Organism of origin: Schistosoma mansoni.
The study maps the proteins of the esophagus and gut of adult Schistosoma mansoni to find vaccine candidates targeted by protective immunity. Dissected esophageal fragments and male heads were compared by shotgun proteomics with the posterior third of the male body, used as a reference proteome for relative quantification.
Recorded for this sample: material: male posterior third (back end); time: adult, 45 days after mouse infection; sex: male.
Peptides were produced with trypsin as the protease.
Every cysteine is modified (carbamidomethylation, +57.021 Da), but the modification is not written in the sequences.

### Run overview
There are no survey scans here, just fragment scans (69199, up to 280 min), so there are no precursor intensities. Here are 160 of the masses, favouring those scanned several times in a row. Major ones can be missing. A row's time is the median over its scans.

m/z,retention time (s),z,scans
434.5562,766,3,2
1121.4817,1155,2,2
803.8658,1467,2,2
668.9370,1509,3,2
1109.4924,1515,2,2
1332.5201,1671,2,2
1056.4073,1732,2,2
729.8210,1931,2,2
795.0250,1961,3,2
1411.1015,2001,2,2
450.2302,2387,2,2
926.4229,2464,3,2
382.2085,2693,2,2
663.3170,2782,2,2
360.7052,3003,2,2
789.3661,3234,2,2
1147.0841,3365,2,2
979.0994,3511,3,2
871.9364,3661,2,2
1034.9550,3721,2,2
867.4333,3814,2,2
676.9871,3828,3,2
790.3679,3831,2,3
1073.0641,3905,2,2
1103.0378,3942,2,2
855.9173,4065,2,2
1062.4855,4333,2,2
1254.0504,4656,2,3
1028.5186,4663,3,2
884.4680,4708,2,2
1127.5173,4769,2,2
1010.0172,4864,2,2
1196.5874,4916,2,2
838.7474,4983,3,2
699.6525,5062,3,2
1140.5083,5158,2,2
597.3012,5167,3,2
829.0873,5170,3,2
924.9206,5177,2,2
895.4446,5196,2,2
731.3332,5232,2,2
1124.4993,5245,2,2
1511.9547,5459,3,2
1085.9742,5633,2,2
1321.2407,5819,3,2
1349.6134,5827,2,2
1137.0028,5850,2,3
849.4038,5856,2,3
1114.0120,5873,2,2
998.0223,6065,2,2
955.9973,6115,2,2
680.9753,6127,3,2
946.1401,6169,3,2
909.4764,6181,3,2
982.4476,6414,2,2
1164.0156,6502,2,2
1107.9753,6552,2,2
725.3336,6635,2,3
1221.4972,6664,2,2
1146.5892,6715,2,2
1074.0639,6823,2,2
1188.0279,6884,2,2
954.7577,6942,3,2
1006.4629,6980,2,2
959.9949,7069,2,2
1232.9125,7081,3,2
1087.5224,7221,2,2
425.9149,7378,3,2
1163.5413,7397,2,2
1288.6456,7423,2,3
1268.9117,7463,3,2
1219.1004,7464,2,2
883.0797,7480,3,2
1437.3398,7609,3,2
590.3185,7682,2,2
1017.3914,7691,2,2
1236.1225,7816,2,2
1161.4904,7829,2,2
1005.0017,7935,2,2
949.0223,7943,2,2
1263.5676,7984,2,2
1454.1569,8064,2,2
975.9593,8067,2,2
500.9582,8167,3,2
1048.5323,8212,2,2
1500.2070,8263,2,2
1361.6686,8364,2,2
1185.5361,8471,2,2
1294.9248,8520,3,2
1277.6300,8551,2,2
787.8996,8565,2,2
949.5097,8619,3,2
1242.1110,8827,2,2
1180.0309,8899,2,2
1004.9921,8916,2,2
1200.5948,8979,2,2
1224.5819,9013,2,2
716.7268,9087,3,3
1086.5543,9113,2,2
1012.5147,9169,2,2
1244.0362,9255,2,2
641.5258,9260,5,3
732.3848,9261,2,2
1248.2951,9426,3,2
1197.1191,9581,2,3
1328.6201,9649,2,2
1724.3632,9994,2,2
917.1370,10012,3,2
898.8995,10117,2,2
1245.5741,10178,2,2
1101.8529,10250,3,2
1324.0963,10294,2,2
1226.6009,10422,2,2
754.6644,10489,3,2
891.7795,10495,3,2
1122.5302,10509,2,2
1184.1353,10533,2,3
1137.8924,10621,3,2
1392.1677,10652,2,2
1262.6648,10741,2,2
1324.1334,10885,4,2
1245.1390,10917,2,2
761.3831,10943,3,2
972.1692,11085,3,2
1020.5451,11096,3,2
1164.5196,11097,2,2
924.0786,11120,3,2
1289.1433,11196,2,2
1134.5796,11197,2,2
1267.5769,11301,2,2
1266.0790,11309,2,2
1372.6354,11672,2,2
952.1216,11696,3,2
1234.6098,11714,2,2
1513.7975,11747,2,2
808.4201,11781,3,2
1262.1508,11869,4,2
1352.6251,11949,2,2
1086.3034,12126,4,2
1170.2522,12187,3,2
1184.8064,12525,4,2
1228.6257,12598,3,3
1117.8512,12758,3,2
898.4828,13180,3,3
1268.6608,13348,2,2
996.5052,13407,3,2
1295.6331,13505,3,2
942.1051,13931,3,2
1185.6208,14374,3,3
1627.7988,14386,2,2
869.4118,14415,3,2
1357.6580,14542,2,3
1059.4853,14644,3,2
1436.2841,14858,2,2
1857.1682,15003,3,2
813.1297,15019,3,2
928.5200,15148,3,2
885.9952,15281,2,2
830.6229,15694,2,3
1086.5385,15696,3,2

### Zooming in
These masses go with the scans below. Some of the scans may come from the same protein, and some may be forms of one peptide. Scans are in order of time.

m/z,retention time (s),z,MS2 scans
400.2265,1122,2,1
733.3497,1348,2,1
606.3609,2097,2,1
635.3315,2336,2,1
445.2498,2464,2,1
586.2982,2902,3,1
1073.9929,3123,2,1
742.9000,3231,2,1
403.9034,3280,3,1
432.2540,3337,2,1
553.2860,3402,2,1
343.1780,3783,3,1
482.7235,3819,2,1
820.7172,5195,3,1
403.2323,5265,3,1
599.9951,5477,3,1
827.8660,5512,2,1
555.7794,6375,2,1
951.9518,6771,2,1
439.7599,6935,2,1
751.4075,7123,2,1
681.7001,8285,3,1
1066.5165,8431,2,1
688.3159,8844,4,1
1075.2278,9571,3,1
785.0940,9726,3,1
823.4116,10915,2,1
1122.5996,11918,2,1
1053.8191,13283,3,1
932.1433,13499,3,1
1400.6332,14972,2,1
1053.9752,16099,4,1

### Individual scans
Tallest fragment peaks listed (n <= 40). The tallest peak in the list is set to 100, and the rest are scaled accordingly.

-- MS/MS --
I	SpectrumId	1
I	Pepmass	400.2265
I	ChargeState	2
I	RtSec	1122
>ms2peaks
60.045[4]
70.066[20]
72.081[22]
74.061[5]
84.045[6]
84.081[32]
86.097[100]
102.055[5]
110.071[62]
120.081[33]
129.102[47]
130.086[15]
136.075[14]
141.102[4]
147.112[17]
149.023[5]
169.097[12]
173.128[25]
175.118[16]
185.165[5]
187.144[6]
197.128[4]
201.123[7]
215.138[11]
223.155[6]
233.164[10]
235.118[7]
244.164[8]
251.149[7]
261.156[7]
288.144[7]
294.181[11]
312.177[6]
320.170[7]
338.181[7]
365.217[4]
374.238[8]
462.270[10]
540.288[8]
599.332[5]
Fragment annotation: 60.045 = a_1; 70.066 = imm. P; 84.081 = imm. K-17; 86.097 = imm. L/I; 110.071 = imm. H; 120.081 = imm. F; 129.102 = y_1-18; 130.086 = y_1-17; 141.102 = internal PA-28; 147.112 = y_1; 169.097 = internal PA; 173.128 = a_2; 201.123 = b_2; 223.155 = internal LH-28; 235.118 = internal HP; 251.149 = internal LH; 294.181 = y_2; 320.170 = b_3-18; 338.181 = b_3; 365.217 = y_3; 462.270 = y_4; 599.332 = y_5
Best hit: SLHPAFK
Assignment confidence: 0.99
Source protein: Vacuolar protein sorting-associated protein 29 (A0A3Q0KFR8)

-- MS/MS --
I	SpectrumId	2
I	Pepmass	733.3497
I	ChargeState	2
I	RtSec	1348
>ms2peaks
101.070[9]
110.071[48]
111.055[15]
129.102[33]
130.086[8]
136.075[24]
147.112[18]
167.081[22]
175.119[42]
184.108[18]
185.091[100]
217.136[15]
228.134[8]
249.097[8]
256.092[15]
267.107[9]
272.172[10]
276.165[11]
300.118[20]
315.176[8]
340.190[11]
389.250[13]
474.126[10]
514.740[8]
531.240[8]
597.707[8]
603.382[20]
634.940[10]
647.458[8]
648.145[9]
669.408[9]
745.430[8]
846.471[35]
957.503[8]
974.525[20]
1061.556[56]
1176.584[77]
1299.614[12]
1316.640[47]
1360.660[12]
Fragment annotation: none made
Best hit: unknown

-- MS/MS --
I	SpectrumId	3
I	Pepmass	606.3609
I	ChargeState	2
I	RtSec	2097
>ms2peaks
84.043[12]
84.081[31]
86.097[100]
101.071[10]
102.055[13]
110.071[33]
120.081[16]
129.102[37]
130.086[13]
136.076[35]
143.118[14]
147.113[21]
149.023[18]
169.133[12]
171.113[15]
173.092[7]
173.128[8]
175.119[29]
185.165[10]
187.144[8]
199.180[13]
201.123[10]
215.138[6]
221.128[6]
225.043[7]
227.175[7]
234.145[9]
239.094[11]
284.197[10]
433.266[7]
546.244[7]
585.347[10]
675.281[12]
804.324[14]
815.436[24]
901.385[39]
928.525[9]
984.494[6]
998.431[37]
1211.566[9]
Fragment annotation: 84.081 = imm. K-17; 86.097 = imm. L/I; 101.071 = imm. Q; 102.055 = imm. E; 143.118 = a_2; 171.113 = b_2; 175.119 = y_1; 284.197 = b_3; 585.347 = y_5; 815.436 = y_7; 928.525 = y_8
Best hit: GILITEGKPQR
Assignment confidence: 0.99
Source protein: Putative dreadlocks/dock (G4VBX5)

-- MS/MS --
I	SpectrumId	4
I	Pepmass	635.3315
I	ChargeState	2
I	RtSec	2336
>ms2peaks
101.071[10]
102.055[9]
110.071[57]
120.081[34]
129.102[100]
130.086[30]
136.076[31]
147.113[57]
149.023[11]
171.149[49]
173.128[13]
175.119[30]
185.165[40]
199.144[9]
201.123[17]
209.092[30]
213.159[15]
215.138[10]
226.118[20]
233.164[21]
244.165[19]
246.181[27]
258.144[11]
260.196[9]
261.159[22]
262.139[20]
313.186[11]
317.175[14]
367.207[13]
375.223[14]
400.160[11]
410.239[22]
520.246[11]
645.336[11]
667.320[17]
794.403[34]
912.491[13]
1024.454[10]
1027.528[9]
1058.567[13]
Fragment annotation: 110.071 = imm. H; 120.081 = imm. F; 129.102 = y_1-18; 130.086 = y_1-17; 147.113 = y_1; 226.118 = b_2-17; 246.181 = y_2; 400.160 = internal HFD; 645.336 = y_5; 912.491 = y_8; 1027.528 = y_9
Best hit: NKDGPLHFDVK
Assignment confidence: 0.99
Source protein: Putative merlin/moesin/ezrin/radixin (G4VND1)

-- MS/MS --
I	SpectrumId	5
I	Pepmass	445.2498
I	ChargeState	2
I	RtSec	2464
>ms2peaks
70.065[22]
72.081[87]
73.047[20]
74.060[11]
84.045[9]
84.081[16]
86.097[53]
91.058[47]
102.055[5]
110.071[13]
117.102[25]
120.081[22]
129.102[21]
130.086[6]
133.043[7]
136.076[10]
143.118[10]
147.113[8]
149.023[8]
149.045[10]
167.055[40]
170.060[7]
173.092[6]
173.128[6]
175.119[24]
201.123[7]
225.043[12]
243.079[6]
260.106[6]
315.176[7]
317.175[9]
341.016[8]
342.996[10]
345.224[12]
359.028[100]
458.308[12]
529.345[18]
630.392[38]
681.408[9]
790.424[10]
Fragment annotation: 72.081 = imm. V; 74.060 = imm. T; 86.097 = imm. L/I; 133.043 = imm. C(cam); 175.119 = y_1; 260.106 = b_2; 345.224 = y_3; 458.308 = y_4; 529.345 = y_5; 630.392 = y_6; 790.424 = y_7
Best hit: VCTALGIR
Assignment confidence: 0.99
Source protein: Putative merlin/moesin/ezrin/radixin (G4VND1)

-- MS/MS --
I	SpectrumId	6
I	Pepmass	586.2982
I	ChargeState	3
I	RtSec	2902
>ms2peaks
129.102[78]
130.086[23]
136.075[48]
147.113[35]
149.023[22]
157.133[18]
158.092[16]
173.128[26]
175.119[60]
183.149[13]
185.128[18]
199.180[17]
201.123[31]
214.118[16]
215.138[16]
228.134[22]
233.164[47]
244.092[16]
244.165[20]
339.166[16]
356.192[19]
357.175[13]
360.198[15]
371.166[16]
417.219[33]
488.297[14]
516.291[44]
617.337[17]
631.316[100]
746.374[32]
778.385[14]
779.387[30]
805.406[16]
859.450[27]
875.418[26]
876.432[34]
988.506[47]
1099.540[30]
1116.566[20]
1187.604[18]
Fragment annotation: 158.092 = y_1-17; 175.119 = y_1; 214.118 = b_2; 339.166 = internal NEL-18; 357.175 = internal NEL; 360.198 = y_3; 488.297 = y_4; 617.337 = y_5; 746.374 = y_6; 875.418 = y_7; 988.506 = y_8; 1099.540 = y_9-17; 1116.566 = y_9; 1187.604 = y_10
Best hit: VNELNAQLEEEKNAR
Assignment confidence: 0.99
Source protein: Putative merlin/moesin/ezrin/radixin (G4VND1)

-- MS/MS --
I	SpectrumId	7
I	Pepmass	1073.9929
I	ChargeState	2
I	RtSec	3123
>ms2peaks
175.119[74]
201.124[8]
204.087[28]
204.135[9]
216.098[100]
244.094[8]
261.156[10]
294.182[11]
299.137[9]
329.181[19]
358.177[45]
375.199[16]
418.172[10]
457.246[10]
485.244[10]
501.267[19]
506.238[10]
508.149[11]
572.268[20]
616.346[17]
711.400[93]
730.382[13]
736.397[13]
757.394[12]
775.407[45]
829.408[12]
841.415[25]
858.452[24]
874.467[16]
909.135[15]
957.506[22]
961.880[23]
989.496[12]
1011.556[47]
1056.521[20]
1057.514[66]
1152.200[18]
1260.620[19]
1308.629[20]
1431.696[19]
Fragment annotation: 216.098 = b_2; 261.156 = y_2; 329.181 = b_3; 358.177 = y_3-17; 375.199 = y_3; 485.244 = y_4-18; 572.268 = b_5; 616.346 = y_5; 730.382 = y_6; 841.415 = y_7-17; 858.452 = y_7; 957.506 = y_8; 1260.620 = y_11; 1431.696 = y_13
Best hit: SQIENGSGNSSEVQNLQNNK
Assignment confidence: 0.90
Source protein: Putative rab6-interacting protein 2 (ERC protein 1) (A0A3Q0KGI4)

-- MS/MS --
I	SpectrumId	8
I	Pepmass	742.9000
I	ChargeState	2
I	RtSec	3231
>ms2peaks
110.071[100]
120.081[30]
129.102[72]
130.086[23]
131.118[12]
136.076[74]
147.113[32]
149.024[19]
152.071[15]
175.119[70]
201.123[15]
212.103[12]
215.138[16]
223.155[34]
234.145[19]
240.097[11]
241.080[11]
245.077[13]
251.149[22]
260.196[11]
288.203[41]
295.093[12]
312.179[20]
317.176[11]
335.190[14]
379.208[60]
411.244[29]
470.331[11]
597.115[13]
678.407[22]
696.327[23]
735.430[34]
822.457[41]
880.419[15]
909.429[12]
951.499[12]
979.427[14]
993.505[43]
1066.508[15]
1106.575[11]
Fragment annotation: 110.071 = imm. H; 129.102 = y_1-18; 130.086 = y_1-17; 147.113 = y_1; 234.145 = y_2; 317.176 = y_3-18; 335.190 = y_3; 379.208 = b_3; 880.419 = y_8; 993.505 = y_9; 1106.575 = y_10
Best hit: IQHILCTGNLTSK
Assignment confidence: 0.99
Source protein: Vacuolar protein sorting-associated protein 29 (A0A3Q0KFR8)

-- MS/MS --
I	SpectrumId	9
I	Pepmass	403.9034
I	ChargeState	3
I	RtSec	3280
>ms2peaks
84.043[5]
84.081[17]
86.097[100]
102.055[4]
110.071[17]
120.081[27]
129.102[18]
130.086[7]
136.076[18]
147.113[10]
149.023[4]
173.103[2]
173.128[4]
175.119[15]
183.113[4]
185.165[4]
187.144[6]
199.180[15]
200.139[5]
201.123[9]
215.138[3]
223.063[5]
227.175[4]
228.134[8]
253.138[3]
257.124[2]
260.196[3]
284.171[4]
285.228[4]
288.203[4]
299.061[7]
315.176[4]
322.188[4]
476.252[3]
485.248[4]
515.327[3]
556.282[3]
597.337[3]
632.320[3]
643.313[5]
Fragment annotation: 84.081 = imm. K-17; 86.097 = imm. L/I; 110.071 = imm. H; 129.102 = y_1-18; 130.086 = y_1-17; 147.113 = y_1; 173.128 = internal LS-28; 183.113 = internal LS-18; 199.180 = a_2; 200.139 = internal LN-28; 201.123 = internal LS; 227.175 = b_2; 228.134 = internal LN; 284.171 = y_2; 556.282 = y_5; 643.313 = y_6
Best hit: LILNLSTGNHK
Assignment confidence: 0.99
Source protein: Putative merlin/moesin/ezrin/radixin (G4VND1)

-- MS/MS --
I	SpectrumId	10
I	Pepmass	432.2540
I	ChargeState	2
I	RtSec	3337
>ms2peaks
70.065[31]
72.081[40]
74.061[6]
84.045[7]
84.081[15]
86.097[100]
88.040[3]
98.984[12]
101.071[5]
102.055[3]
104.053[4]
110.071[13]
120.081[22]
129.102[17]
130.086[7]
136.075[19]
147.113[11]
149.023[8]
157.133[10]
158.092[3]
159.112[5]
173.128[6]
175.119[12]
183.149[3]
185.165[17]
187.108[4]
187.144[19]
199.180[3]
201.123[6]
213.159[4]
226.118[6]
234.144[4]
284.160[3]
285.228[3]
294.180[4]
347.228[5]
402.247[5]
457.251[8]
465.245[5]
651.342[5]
Fragment annotation: 72.081 = imm. V; 84.081 = imm. K-17; 86.097 = imm. L/I; 120.081 = imm. F; 129.102 = y_1-18; 130.086 = y_1-17; 147.113 = y_1; 159.112 = internal SV-28; 173.128 = internal LS-28; 185.165 = a_2; 187.108 = internal SV; 201.123 = internal LS; 213.159 = b_2; 294.180 = y_2; 465.245 = y_4; 651.342 = y_6
Best hit: VLSVGNFK
Assignment confidence: 0.99
Source protein: Vacuolar protein sorting-associated protein 29 (A0A3Q0KFR8)

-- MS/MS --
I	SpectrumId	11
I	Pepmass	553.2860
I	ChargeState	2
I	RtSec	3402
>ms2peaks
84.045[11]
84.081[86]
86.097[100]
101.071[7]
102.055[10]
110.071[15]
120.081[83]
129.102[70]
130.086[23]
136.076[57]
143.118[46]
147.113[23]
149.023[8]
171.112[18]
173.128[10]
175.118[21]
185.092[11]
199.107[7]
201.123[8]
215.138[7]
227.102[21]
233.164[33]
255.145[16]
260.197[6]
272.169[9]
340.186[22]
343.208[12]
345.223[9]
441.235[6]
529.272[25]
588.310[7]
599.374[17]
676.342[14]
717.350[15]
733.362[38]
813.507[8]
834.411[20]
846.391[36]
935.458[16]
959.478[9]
Fragment annotation: 84.045 = imm. E-18; 86.097 = imm. L/I; 102.055 = imm. E; 120.081 = imm. F; 143.118 = a_2; 171.112 = b_2; 175.118 = y_1; 215.138 = internal IT; 255.145 = y_2-17; 272.169 = y_2; 343.208 = y_3; 529.272 = y_5; 676.342 = y_6; 733.362 = y_7; 935.458 = y_9
Best hit: GITTGFGEAPR
Assignment confidence: 0.99
Source protein: Derlin (C4QDC9)

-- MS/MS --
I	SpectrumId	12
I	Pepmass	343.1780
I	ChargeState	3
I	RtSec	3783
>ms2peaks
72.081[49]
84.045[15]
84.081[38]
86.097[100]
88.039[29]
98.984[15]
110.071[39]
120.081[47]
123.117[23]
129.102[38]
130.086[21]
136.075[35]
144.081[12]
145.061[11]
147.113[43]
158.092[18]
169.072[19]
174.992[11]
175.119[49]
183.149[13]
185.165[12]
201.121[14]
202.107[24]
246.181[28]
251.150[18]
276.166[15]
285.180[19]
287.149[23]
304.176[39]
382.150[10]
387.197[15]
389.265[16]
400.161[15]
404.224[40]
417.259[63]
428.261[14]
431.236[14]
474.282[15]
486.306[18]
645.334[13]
Relative to scan 4, the neutral mass is about 242.14 Da lighter. Shared peaks include scan 4's y_1, y_2 and y_5.
Fragment annotation: 72.081 = imm. V; 84.081 = imm. K-17; 86.097 = imm. L/I; 88.039 = a_1; 110.071 = imm. H; 120.081 = imm. F; 129.102 = y_1-18; 130.086 = y_1-17; 145.061 = a_2; 147.113 = y_1; 246.181 = y_2; 400.161 = internal HFD; 645.334 = y_5
Best hit: DGPLHFDVK
Assignment confidence: 0.90
Source protein: Putative merlin/moesin/ezrin/radixin (G4VND1)

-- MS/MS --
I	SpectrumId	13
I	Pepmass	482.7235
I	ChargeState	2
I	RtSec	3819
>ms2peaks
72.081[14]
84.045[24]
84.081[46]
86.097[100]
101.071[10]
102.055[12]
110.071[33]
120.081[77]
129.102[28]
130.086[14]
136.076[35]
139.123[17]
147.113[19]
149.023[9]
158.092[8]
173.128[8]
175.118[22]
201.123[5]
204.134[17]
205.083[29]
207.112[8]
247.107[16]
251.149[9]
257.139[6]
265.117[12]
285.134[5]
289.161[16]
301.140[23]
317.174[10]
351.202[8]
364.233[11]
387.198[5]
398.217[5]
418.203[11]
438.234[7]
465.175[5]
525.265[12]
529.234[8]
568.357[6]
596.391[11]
Fragment annotation: 84.045 = imm. E-18; 84.081 = imm. K-17; 102.055 = a_1; 120.081 = imm. F; 129.102 = y_1-18; 130.086 = y_1-17; 136.076 = imm. Y; 147.113 = y_1; 204.134 = y_2; 265.117 = a_2; 351.202 = y_3; 418.203 = y_7^2; 438.234 = y_4; 525.265 = y_5
Best hit: EYFSSFGK
Assignment confidence: 0.99
Source protein: Heterogeneous nuclear ribonucleoprotein,putative (G4LYB8)

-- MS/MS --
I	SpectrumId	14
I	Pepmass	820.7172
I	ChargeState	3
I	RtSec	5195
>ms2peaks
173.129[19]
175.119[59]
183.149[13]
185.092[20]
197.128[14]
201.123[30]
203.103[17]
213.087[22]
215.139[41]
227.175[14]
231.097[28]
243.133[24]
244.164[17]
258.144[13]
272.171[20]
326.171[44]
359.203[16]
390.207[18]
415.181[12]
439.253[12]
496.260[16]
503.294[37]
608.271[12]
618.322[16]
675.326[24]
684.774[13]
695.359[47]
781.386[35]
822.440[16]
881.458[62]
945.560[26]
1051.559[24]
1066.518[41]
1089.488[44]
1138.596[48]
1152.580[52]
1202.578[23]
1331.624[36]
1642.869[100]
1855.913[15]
Fragment annotation: 175.119 = y_1; 258.144 = internal LSG; 272.171 = y_2; 359.203 = y_3; 496.260 = y_4; 695.359 = y_6; 881.458 = y_8; 1051.559 = y_10; 1138.596 = y_11
Best hit: NPDAYHTCYSLSGLSVAQHSPR
Assignment confidence: 0.90
Source protein: Protein farnesyltransferase subunit beta (A0A5K4FCZ0)
Apparently also in the isolation window: DPILLSGTHVMEGSGK (2+, m/z 820.92): 213.087 = b_2; 326.171 = b_3; 439.253 = b_4; 608.271 = y_6; 1202.578 = y_12

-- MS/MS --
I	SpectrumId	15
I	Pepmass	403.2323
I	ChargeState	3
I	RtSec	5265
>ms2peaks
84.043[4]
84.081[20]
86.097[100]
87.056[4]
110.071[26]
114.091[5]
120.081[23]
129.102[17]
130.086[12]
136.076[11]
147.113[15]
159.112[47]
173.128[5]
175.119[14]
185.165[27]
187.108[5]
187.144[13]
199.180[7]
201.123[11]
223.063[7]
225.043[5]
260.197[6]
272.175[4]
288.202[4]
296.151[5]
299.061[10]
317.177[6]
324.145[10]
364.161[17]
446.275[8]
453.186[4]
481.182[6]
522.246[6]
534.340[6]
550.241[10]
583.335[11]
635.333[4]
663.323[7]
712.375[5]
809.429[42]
Fragment annotation: 84.081 = imm. K-17; 86.097 = imm. L/I; 110.071 = imm. H; 129.102 = y_1-18; 130.086 = y_1-17; 147.113 = y_1; 159.112 = internal SV-28; 173.128 = internal LS-28; 185.165 = a_2; 187.108 = internal SV; 201.123 = internal LS; 260.197 = y_2; 296.151 = internal HW-28; 324.145 = internal HW; 364.161 = internal PEH; 446.275 = y_3; 453.186 = internal EHW; 550.241 = internal PEHW; 583.335 = y_4; 663.323 = internal PEHWL; 712.375 = y_5; 809.429 = y_6
Best hit: VLSVPEHWLK
Assignment confidence: 0.99
Source protein: Heterogeneous nuclear ribonucleoprotein,putative (G4LYB8)

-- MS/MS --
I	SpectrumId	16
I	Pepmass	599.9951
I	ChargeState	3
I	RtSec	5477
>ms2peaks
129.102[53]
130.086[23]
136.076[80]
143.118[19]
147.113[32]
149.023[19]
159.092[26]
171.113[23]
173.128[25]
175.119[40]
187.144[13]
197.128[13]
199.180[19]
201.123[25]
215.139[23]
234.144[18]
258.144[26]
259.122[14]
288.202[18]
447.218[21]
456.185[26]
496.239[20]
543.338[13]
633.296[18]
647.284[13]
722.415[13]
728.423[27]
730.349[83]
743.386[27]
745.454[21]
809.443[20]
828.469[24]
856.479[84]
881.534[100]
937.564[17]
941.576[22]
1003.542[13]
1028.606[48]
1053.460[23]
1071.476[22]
Fragment annotation: 129.102 = y_1-18; 130.086 = y_1-17; 143.118 = a_2; 147.113 = y_1; 159.092 = imm. W; 171.113 = b_2; 258.144 = y_2-17; 447.218 = y_4; 456.185 = internal PWGD; 633.296 = y_5; 728.423 = b_7; 730.349 = y_6; 856.479 = b_8
Best hit: IGLIHGHQIVPWGDQK
Assignment confidence: 0.90
Source protein: Vacuolar protein sorting-associated protein 29 (A0A3Q0KFR8)

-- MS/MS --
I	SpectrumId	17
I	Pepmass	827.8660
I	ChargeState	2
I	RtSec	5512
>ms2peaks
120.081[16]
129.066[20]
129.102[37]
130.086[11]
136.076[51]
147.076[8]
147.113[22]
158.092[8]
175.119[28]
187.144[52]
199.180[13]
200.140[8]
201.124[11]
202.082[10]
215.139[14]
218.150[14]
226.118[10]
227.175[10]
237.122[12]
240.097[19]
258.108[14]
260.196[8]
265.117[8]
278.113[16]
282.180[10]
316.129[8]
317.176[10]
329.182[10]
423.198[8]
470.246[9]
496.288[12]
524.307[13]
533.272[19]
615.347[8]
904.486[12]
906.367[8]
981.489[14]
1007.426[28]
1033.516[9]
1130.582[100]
Fragment annotation: 129.102 = y_1-18; 130.086 = y_1-17; 136.076 = imm. Y; 147.113 = y_1; 200.140 = y_2-18; 201.124 = y_2-17; 218.150 = y_2; 240.097 = b_2-18; 258.108 = b_2; 329.182 = y_3-18; 533.272 = y_4; 1007.426 = y_8
Best hit: EQYNLTDEEWEAK
Assignment confidence: 0.99
Source protein: Putative merlin/moesin/ezrin/radixin (G4VND1)

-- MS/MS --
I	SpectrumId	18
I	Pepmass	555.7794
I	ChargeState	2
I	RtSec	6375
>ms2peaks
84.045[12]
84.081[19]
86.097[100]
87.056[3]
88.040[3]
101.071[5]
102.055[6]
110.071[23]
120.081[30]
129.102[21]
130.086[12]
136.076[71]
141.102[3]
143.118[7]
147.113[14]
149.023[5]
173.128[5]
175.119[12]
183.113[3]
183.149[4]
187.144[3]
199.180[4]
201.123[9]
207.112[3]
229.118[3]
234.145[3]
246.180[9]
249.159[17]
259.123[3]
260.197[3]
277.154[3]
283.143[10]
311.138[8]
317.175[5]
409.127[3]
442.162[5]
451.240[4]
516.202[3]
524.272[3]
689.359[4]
Fragment annotation: 84.081 = imm. K-17; 86.097 = imm. L/I; 88.040 = imm. D; 120.081 = imm. F; 129.102 = y_1-18; 130.086 = y_1-17; 136.076 = imm. Y; 147.113 = y_1; 246.180 = y_2; 249.159 = a_2; 277.154 = b_2; 283.143 = internal YF-28; 311.138 = internal YF; 442.162 = internal YYD; 524.272 = y_4
Best hit: LYFYYDVK
Assignment confidence: 0.95
Source protein: Putative merlin/moesin/ezrin/radixin (G4VND1)

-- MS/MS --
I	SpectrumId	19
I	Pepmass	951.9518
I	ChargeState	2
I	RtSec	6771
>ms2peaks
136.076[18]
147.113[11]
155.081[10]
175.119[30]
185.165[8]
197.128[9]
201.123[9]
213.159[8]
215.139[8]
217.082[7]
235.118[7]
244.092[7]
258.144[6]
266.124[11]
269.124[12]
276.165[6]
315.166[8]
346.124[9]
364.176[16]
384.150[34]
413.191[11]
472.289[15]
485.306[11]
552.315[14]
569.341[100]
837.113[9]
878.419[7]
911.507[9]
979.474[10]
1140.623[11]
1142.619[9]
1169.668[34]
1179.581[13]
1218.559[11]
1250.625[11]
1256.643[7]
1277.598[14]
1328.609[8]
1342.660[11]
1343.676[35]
Fragment annotation: 155.081 = b_2; 175.119 = y_1; 269.124 = b_3; 276.165 = y_2; 384.150 = b_4; 472.289 = y_4; 552.315 = y_5-17; 569.341 = y_5; 1140.623 = y_10-64
Best hit: PGNDLSDM[+15.9949]FNNIPPVTR
Assignment confidence: 0.90
Source protein: Derlin (C4QDC9)

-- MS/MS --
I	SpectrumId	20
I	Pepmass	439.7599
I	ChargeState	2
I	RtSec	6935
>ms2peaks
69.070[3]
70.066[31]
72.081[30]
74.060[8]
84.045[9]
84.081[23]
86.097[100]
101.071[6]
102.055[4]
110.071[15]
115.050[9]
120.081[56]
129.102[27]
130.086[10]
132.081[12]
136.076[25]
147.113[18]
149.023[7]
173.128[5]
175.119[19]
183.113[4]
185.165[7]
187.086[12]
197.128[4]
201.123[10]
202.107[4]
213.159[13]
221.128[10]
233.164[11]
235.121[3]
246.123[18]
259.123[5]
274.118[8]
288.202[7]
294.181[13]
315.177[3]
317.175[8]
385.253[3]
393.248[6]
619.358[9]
Fragment annotation: 72.081 = imm. V; 84.081 = imm. K-17; 86.097 = imm. L/I; 120.081 = imm. F; 129.102 = y_1-18; 130.086 = y_1-17; 147.113 = y_1; 185.165 = internal VI-28; 213.159 = internal VI; 246.123 = a_2; 274.118 = b_2; 294.181 = y_2; 393.248 = y_3
Best hit: SWVIVFK
Assignment confidence: 0.98
Source protein: Putative phosphatidylinositol-binding clathrin assembly protein (A0A3Q0KRJ1)

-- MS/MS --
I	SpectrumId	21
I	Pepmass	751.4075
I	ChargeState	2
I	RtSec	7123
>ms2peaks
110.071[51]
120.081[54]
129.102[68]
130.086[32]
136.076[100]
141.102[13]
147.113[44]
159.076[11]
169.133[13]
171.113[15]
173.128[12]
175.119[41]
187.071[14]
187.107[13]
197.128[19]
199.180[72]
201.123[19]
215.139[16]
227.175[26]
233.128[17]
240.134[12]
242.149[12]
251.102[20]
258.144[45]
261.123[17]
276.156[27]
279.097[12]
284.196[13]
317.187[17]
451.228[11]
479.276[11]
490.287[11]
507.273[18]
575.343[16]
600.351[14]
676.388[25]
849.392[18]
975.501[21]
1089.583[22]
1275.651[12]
Fragment annotation: 175.119 = y_1; 187.107 = b_2; 240.134 = b_3-18; 258.144 = b_3; 451.228 = y_8-17^2; 975.501 = y_9
Best hit: SVAAVVGSVSPELMR
Assignment confidence: 0.90
Source protein: Eukaryotic translation initiation factor 2c,putative (A0A5K4EIZ2)

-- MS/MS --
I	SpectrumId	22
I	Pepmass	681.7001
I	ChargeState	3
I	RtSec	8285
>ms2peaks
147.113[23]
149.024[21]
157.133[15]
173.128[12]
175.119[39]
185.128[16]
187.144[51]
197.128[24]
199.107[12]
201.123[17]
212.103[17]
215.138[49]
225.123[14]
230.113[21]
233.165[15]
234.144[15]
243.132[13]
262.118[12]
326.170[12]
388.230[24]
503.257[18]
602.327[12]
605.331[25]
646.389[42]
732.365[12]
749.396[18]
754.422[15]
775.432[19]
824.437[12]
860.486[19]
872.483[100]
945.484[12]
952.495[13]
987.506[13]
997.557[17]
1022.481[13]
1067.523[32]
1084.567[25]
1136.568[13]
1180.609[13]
Fragment annotation: 147.113 = y_1; 215.138 = a_2; 225.123 = b_2-18; 234.144 = y_2; 243.132 = b_2; 326.170 = b_3-18; 860.486 = y_8; 997.557 = y_9; 1084.567 = y_10; 1180.609 = y_11-17
Best hit: ELTQLFNLSHSQLGQLSK
Assignment confidence: 0.90
Source protein: Syntaxin, putative (A0A5K4EPH1)
Apparently also in the isolation window: TLPGLHQYLGTDFVDVGGR (3+, m/z 682.35): 175.119 = y_1; 388.230 = y_4; 503.257 = y_5; 602.327 = y_6; 749.396 = y_7; 1022.481 = y_10

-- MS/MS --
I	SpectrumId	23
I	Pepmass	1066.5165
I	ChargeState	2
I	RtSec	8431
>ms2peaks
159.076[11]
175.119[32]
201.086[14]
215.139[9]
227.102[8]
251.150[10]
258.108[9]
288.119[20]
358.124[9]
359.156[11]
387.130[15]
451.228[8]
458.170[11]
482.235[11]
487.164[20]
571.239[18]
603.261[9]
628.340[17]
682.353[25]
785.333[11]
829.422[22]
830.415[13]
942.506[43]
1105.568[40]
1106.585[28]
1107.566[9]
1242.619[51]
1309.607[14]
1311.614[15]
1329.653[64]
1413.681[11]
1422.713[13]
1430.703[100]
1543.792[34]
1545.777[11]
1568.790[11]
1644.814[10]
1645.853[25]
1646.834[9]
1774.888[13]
Fragment annotation: 159.076 = b_2; 175.119 = y_1; 201.086 = internal EA; 215.139 = internal TI; 258.108 = internal GEA; 288.119 = b_3; 359.156 = b_4; 482.235 = y_4; 571.239 = b_6-18; 682.353 = y_6; 829.422 = y_7; 942.506 = y_8; 1105.568 = y_9; 1242.619 = y_10; 1329.653 = y_11; 1413.681 = y_12-17; 1430.703 = y_12; 1543.792 = y_13
Best hit: TGEAETITSHYLFSLGSYR
Assignment confidence: 0.99
Source protein: ER lumen protein-retaining receptor (A0A3Q0KC19)

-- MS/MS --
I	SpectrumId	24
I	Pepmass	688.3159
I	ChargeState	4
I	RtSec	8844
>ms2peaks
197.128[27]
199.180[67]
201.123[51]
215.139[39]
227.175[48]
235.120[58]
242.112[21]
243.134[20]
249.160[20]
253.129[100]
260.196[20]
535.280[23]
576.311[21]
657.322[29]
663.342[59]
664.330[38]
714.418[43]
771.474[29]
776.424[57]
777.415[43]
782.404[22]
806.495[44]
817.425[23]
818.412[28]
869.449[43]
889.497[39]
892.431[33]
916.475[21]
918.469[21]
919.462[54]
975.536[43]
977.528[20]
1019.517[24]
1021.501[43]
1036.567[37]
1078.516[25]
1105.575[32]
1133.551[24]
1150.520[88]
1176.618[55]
Fragment annotation: none made
Best hit: unassigned

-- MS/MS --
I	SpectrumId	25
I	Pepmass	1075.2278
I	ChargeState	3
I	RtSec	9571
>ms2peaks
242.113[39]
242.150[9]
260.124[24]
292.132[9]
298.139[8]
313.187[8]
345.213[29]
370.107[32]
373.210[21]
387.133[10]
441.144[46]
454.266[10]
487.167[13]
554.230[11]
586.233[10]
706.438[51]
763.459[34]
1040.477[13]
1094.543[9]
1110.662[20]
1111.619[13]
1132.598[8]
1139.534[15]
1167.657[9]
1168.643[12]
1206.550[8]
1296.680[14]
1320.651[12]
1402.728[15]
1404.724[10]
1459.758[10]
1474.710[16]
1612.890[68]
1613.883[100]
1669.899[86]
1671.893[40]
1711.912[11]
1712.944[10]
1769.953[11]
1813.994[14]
Fragment annotation: none made
Best hit: unknown

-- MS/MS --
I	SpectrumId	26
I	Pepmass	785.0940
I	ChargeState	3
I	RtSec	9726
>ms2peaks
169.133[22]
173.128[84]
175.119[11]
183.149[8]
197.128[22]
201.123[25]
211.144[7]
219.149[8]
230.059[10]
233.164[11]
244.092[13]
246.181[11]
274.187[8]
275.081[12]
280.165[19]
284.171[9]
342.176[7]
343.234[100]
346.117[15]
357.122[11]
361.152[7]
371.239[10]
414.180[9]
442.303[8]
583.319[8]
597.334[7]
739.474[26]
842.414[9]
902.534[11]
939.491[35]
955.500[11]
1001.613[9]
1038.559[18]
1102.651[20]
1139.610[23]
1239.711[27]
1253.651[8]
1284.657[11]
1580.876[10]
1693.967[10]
Fragment annotation: none made
Best hit: unknown

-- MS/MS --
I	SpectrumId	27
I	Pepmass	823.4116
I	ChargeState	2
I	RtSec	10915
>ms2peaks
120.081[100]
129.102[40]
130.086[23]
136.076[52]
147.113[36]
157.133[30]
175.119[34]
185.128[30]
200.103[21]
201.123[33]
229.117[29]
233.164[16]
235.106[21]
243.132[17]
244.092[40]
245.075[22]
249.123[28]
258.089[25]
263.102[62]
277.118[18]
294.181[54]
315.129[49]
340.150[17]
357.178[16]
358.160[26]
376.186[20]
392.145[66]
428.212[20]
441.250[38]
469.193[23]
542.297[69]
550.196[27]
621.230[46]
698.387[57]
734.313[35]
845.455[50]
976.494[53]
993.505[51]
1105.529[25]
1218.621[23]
Fragment annotation: 120.081 = imm. F; 129.102 = y_1-18; 130.086 = y_1-17; 147.113 = y_1; 157.133 = a_2; 185.128 = b_2; 200.103 = internal AQ; 201.123 = internal VT; 229.117 = internal DL; 243.132 = internal LE; 244.092 = internal QD; 249.123 = internal TF; 294.181 = y_2; 315.129 = internal AQD; 340.150 = internal DLE-18; 357.178 = internal QDL; 358.160 = internal DLE; 428.212 = b_4; 441.250 = y_3; 542.297 = y_4; 698.387 = y_6; 845.455 = y_7; 976.494 = y_8; 1105.529 = y_9; 1218.621 = y_10
Best hit: IAQDLEMFGVTFFK
Assignment confidence: 0.90
Source protein: Putative merlin/moesin/ezrin/radixin (G4VND1)

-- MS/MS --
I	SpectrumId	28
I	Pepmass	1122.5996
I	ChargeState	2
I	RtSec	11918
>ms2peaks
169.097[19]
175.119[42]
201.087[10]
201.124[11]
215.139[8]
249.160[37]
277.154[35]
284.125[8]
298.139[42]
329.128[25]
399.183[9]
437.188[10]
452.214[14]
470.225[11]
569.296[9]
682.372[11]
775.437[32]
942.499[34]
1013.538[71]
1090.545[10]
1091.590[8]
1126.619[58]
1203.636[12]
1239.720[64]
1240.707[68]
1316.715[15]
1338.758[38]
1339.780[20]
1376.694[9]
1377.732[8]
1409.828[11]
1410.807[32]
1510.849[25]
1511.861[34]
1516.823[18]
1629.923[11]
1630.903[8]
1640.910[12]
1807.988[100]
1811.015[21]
Fragment annotation: 169.097 = internal PA; 175.119 = y_1; 201.087 = internal AE; 249.160 = a_2; 277.154 = b_2; 298.139 = internal PAE; 329.128 = internal CPA; 399.183 = internal PAET; 437.188 = b_3; 470.225 = internal PAETA; 942.499 = y_7; 1013.538 = y_8; 1126.619 = y_9; 1239.720 = y_10; 1338.758 = y_11; 1409.828 = y_12; 1510.849 = y_13; 1511.861 = y_13 isotope; 1807.988 = y_16
Best hit: IYCPAETAVLLASYQYLIR
Assignment confidence: 0.90
Source protein: Putative merlin/moesin/ezrin/radixin (G4VND1)

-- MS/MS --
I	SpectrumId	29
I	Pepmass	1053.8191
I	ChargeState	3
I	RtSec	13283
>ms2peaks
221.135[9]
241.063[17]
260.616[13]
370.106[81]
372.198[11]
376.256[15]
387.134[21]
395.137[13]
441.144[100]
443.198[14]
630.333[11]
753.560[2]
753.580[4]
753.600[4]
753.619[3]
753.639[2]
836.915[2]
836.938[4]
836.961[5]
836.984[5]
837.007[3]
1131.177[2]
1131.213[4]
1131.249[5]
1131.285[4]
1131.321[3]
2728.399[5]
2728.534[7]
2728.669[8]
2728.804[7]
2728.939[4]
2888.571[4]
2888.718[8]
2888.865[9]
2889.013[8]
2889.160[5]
Fragment annotation: none made
Best hit: no reliable match

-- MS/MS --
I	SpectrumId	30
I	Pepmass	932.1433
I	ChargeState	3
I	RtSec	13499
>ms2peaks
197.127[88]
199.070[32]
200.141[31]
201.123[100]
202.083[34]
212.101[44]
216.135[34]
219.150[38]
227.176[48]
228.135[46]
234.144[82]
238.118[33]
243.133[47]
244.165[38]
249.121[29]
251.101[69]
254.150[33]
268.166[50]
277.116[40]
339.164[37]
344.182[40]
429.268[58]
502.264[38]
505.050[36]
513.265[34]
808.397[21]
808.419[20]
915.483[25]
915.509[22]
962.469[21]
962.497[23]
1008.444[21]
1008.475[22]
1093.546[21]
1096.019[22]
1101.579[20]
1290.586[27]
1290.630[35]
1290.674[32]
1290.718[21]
Fragment annotation: none made
Best hit: none found

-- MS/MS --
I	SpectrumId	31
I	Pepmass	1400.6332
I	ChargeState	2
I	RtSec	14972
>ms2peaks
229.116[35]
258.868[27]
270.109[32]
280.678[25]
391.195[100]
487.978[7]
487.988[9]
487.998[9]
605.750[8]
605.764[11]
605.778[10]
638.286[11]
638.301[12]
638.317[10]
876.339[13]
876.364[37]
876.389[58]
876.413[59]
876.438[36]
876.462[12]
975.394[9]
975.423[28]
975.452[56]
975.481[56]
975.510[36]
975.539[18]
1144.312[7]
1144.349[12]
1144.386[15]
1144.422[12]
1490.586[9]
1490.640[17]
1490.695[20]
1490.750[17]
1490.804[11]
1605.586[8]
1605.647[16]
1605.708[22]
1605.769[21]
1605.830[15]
Fragment annotation: none made
Best hit: no confident match

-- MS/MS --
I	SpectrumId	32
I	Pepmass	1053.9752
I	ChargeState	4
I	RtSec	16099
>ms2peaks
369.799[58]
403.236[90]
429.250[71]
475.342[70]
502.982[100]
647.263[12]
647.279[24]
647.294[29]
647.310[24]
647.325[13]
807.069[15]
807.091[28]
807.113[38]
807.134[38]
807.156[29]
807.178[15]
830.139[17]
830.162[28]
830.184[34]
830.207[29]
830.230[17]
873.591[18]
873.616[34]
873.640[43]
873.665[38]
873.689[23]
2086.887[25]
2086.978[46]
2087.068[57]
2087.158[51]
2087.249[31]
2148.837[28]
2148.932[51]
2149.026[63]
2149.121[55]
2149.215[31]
Fragment annotation: none made
Best hit: unknown

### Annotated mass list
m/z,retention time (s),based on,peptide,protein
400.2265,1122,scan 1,SLHPAFK,Vacuolar protein sorting-associated protein 29 (A0A3Q0KFR8)
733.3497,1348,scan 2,unknown,-
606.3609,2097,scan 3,GILITEGKPQR,Putative dreadlocks/dock (G4VBX5)
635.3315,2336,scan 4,NKDGPLHFDVK,Putative merlin/moesin/ezrin/radixin (G4VND1)
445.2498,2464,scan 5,VCTALGIR,Putative merlin/moesin/ezrin/radixin (G4VND1)
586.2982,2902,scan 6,VNELNAQLEEEKNAR,Putative merlin/moesin/ezrin/radixin (G4VND1)
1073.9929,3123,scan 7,SQIENGSGNSSEVQNLQNNK,Putative rab6-interacting protein 2 (ERC protein 1) (A0A3Q0KGI4)
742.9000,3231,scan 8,IQHILCTGNLTSK,Vacuolar protein sorting-associated protein 29 (A0A3Q0KFR8)
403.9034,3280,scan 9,LILNLSTGNHK,Putative merlin/moesin/ezrin/radixin (G4VND1)
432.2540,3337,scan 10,VLSVGNFK,Vacuolar protein sorting-associated protein 29 (A0A3Q0KFR8)
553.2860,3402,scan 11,GITTGFGEAPR,Derlin (C4QDC9)
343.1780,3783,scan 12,DGPLHFDVK,Putative merlin/moesin/ezrin/radixin (G4VND1)
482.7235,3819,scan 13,EYFSSFGK,"Heterogeneous nuclear ribonucleoprotein,putative (G4LYB8)"
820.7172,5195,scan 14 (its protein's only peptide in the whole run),NPDAYHTCYSLSGLSVAQHSPR,Protein farnesyltransferase subunit beta (A0A5K4FCZ0) (rests on one peptide)
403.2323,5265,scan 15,VLSVPEHWLK,"Heterogeneous nuclear ribonucleoprotein,putative (G4LYB8)"
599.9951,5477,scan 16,IGLIHGHQIVPWGDQK,Vacuolar protein sorting-associated protein 29 (A0A3Q0KFR8)
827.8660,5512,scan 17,EQYNLTDEEWEAK,Putative merlin/moesin/ezrin/radixin (G4VND1)
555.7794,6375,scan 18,LYFYYDVK,Putative merlin/moesin/ezrin/radixin (G4VND1)
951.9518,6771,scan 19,PGNDLSDM[+15.9949]FNNIPPVTR,Derlin (C4QDC9)
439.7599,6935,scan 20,SWVIVFK,Putative phosphatidylinositol-binding clathrin assembly protein (A0A3Q0KRJ1)
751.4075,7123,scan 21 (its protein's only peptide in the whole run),SVAAVVGSVSPELMR,"Eukaryotic translation initiation factor 2c,putative (A0A5K4EIZ2) (rests on one peptide)"
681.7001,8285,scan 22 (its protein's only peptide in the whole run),ELTQLFNLSHSQLGQLSK,"Syntaxin, putative (A0A5K4EPH1) (rests on one peptide)"
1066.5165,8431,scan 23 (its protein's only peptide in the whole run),TGEAETITSHYLFSLGSYR,ER lumen protein-retaining receptor (A0A3Q0KC19) (rests on one peptide)
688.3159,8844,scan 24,unknown,-
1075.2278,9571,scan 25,unknown,-
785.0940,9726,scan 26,unknown,-
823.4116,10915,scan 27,IAQDLEMFGVTFFK,Putative merlin/moesin/ezrin/radixin (G4VND1)
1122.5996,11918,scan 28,IYCPAETAVLLASYQYLIR,Putative merlin/moesin/ezrin/radixin (G4VND1)
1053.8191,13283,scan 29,unknown,-
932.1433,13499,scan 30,unknown,-
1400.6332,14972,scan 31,unknown,-
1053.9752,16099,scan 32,unknown,-

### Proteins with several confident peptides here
- Scans 1, 8, 10 and 16: 4 peptides of Vacuolar protein sorting-associated protein 29 (A0A3Q0KFR8). These scans cover residues 17-23, 31-43 and 74-97 of its 185 residues.
- Scans 4, 5, 6, 9, 12, 17, 18, 27 and 28: 9 peptides of Putative merlin/moesin/ezrin/radixin (G4VND1). These scans cover residues 33-40, 71-81, 100-107, 115-133, 158-170, 193-206, 278-288 and 364-378 of its 543 residues.
- Scans 11 and 19: 2 peptides of Derlin (C4QDC9). These scans cover residues 2-18 and 217-227 of its 249 residues.
- Scans 13 and 15: 2 peptides of Heterogeneous nuclear ribonucleoprotein,putative (G4LYB8). These scans cover residues 108-117 and 152-159 of its 380 residues.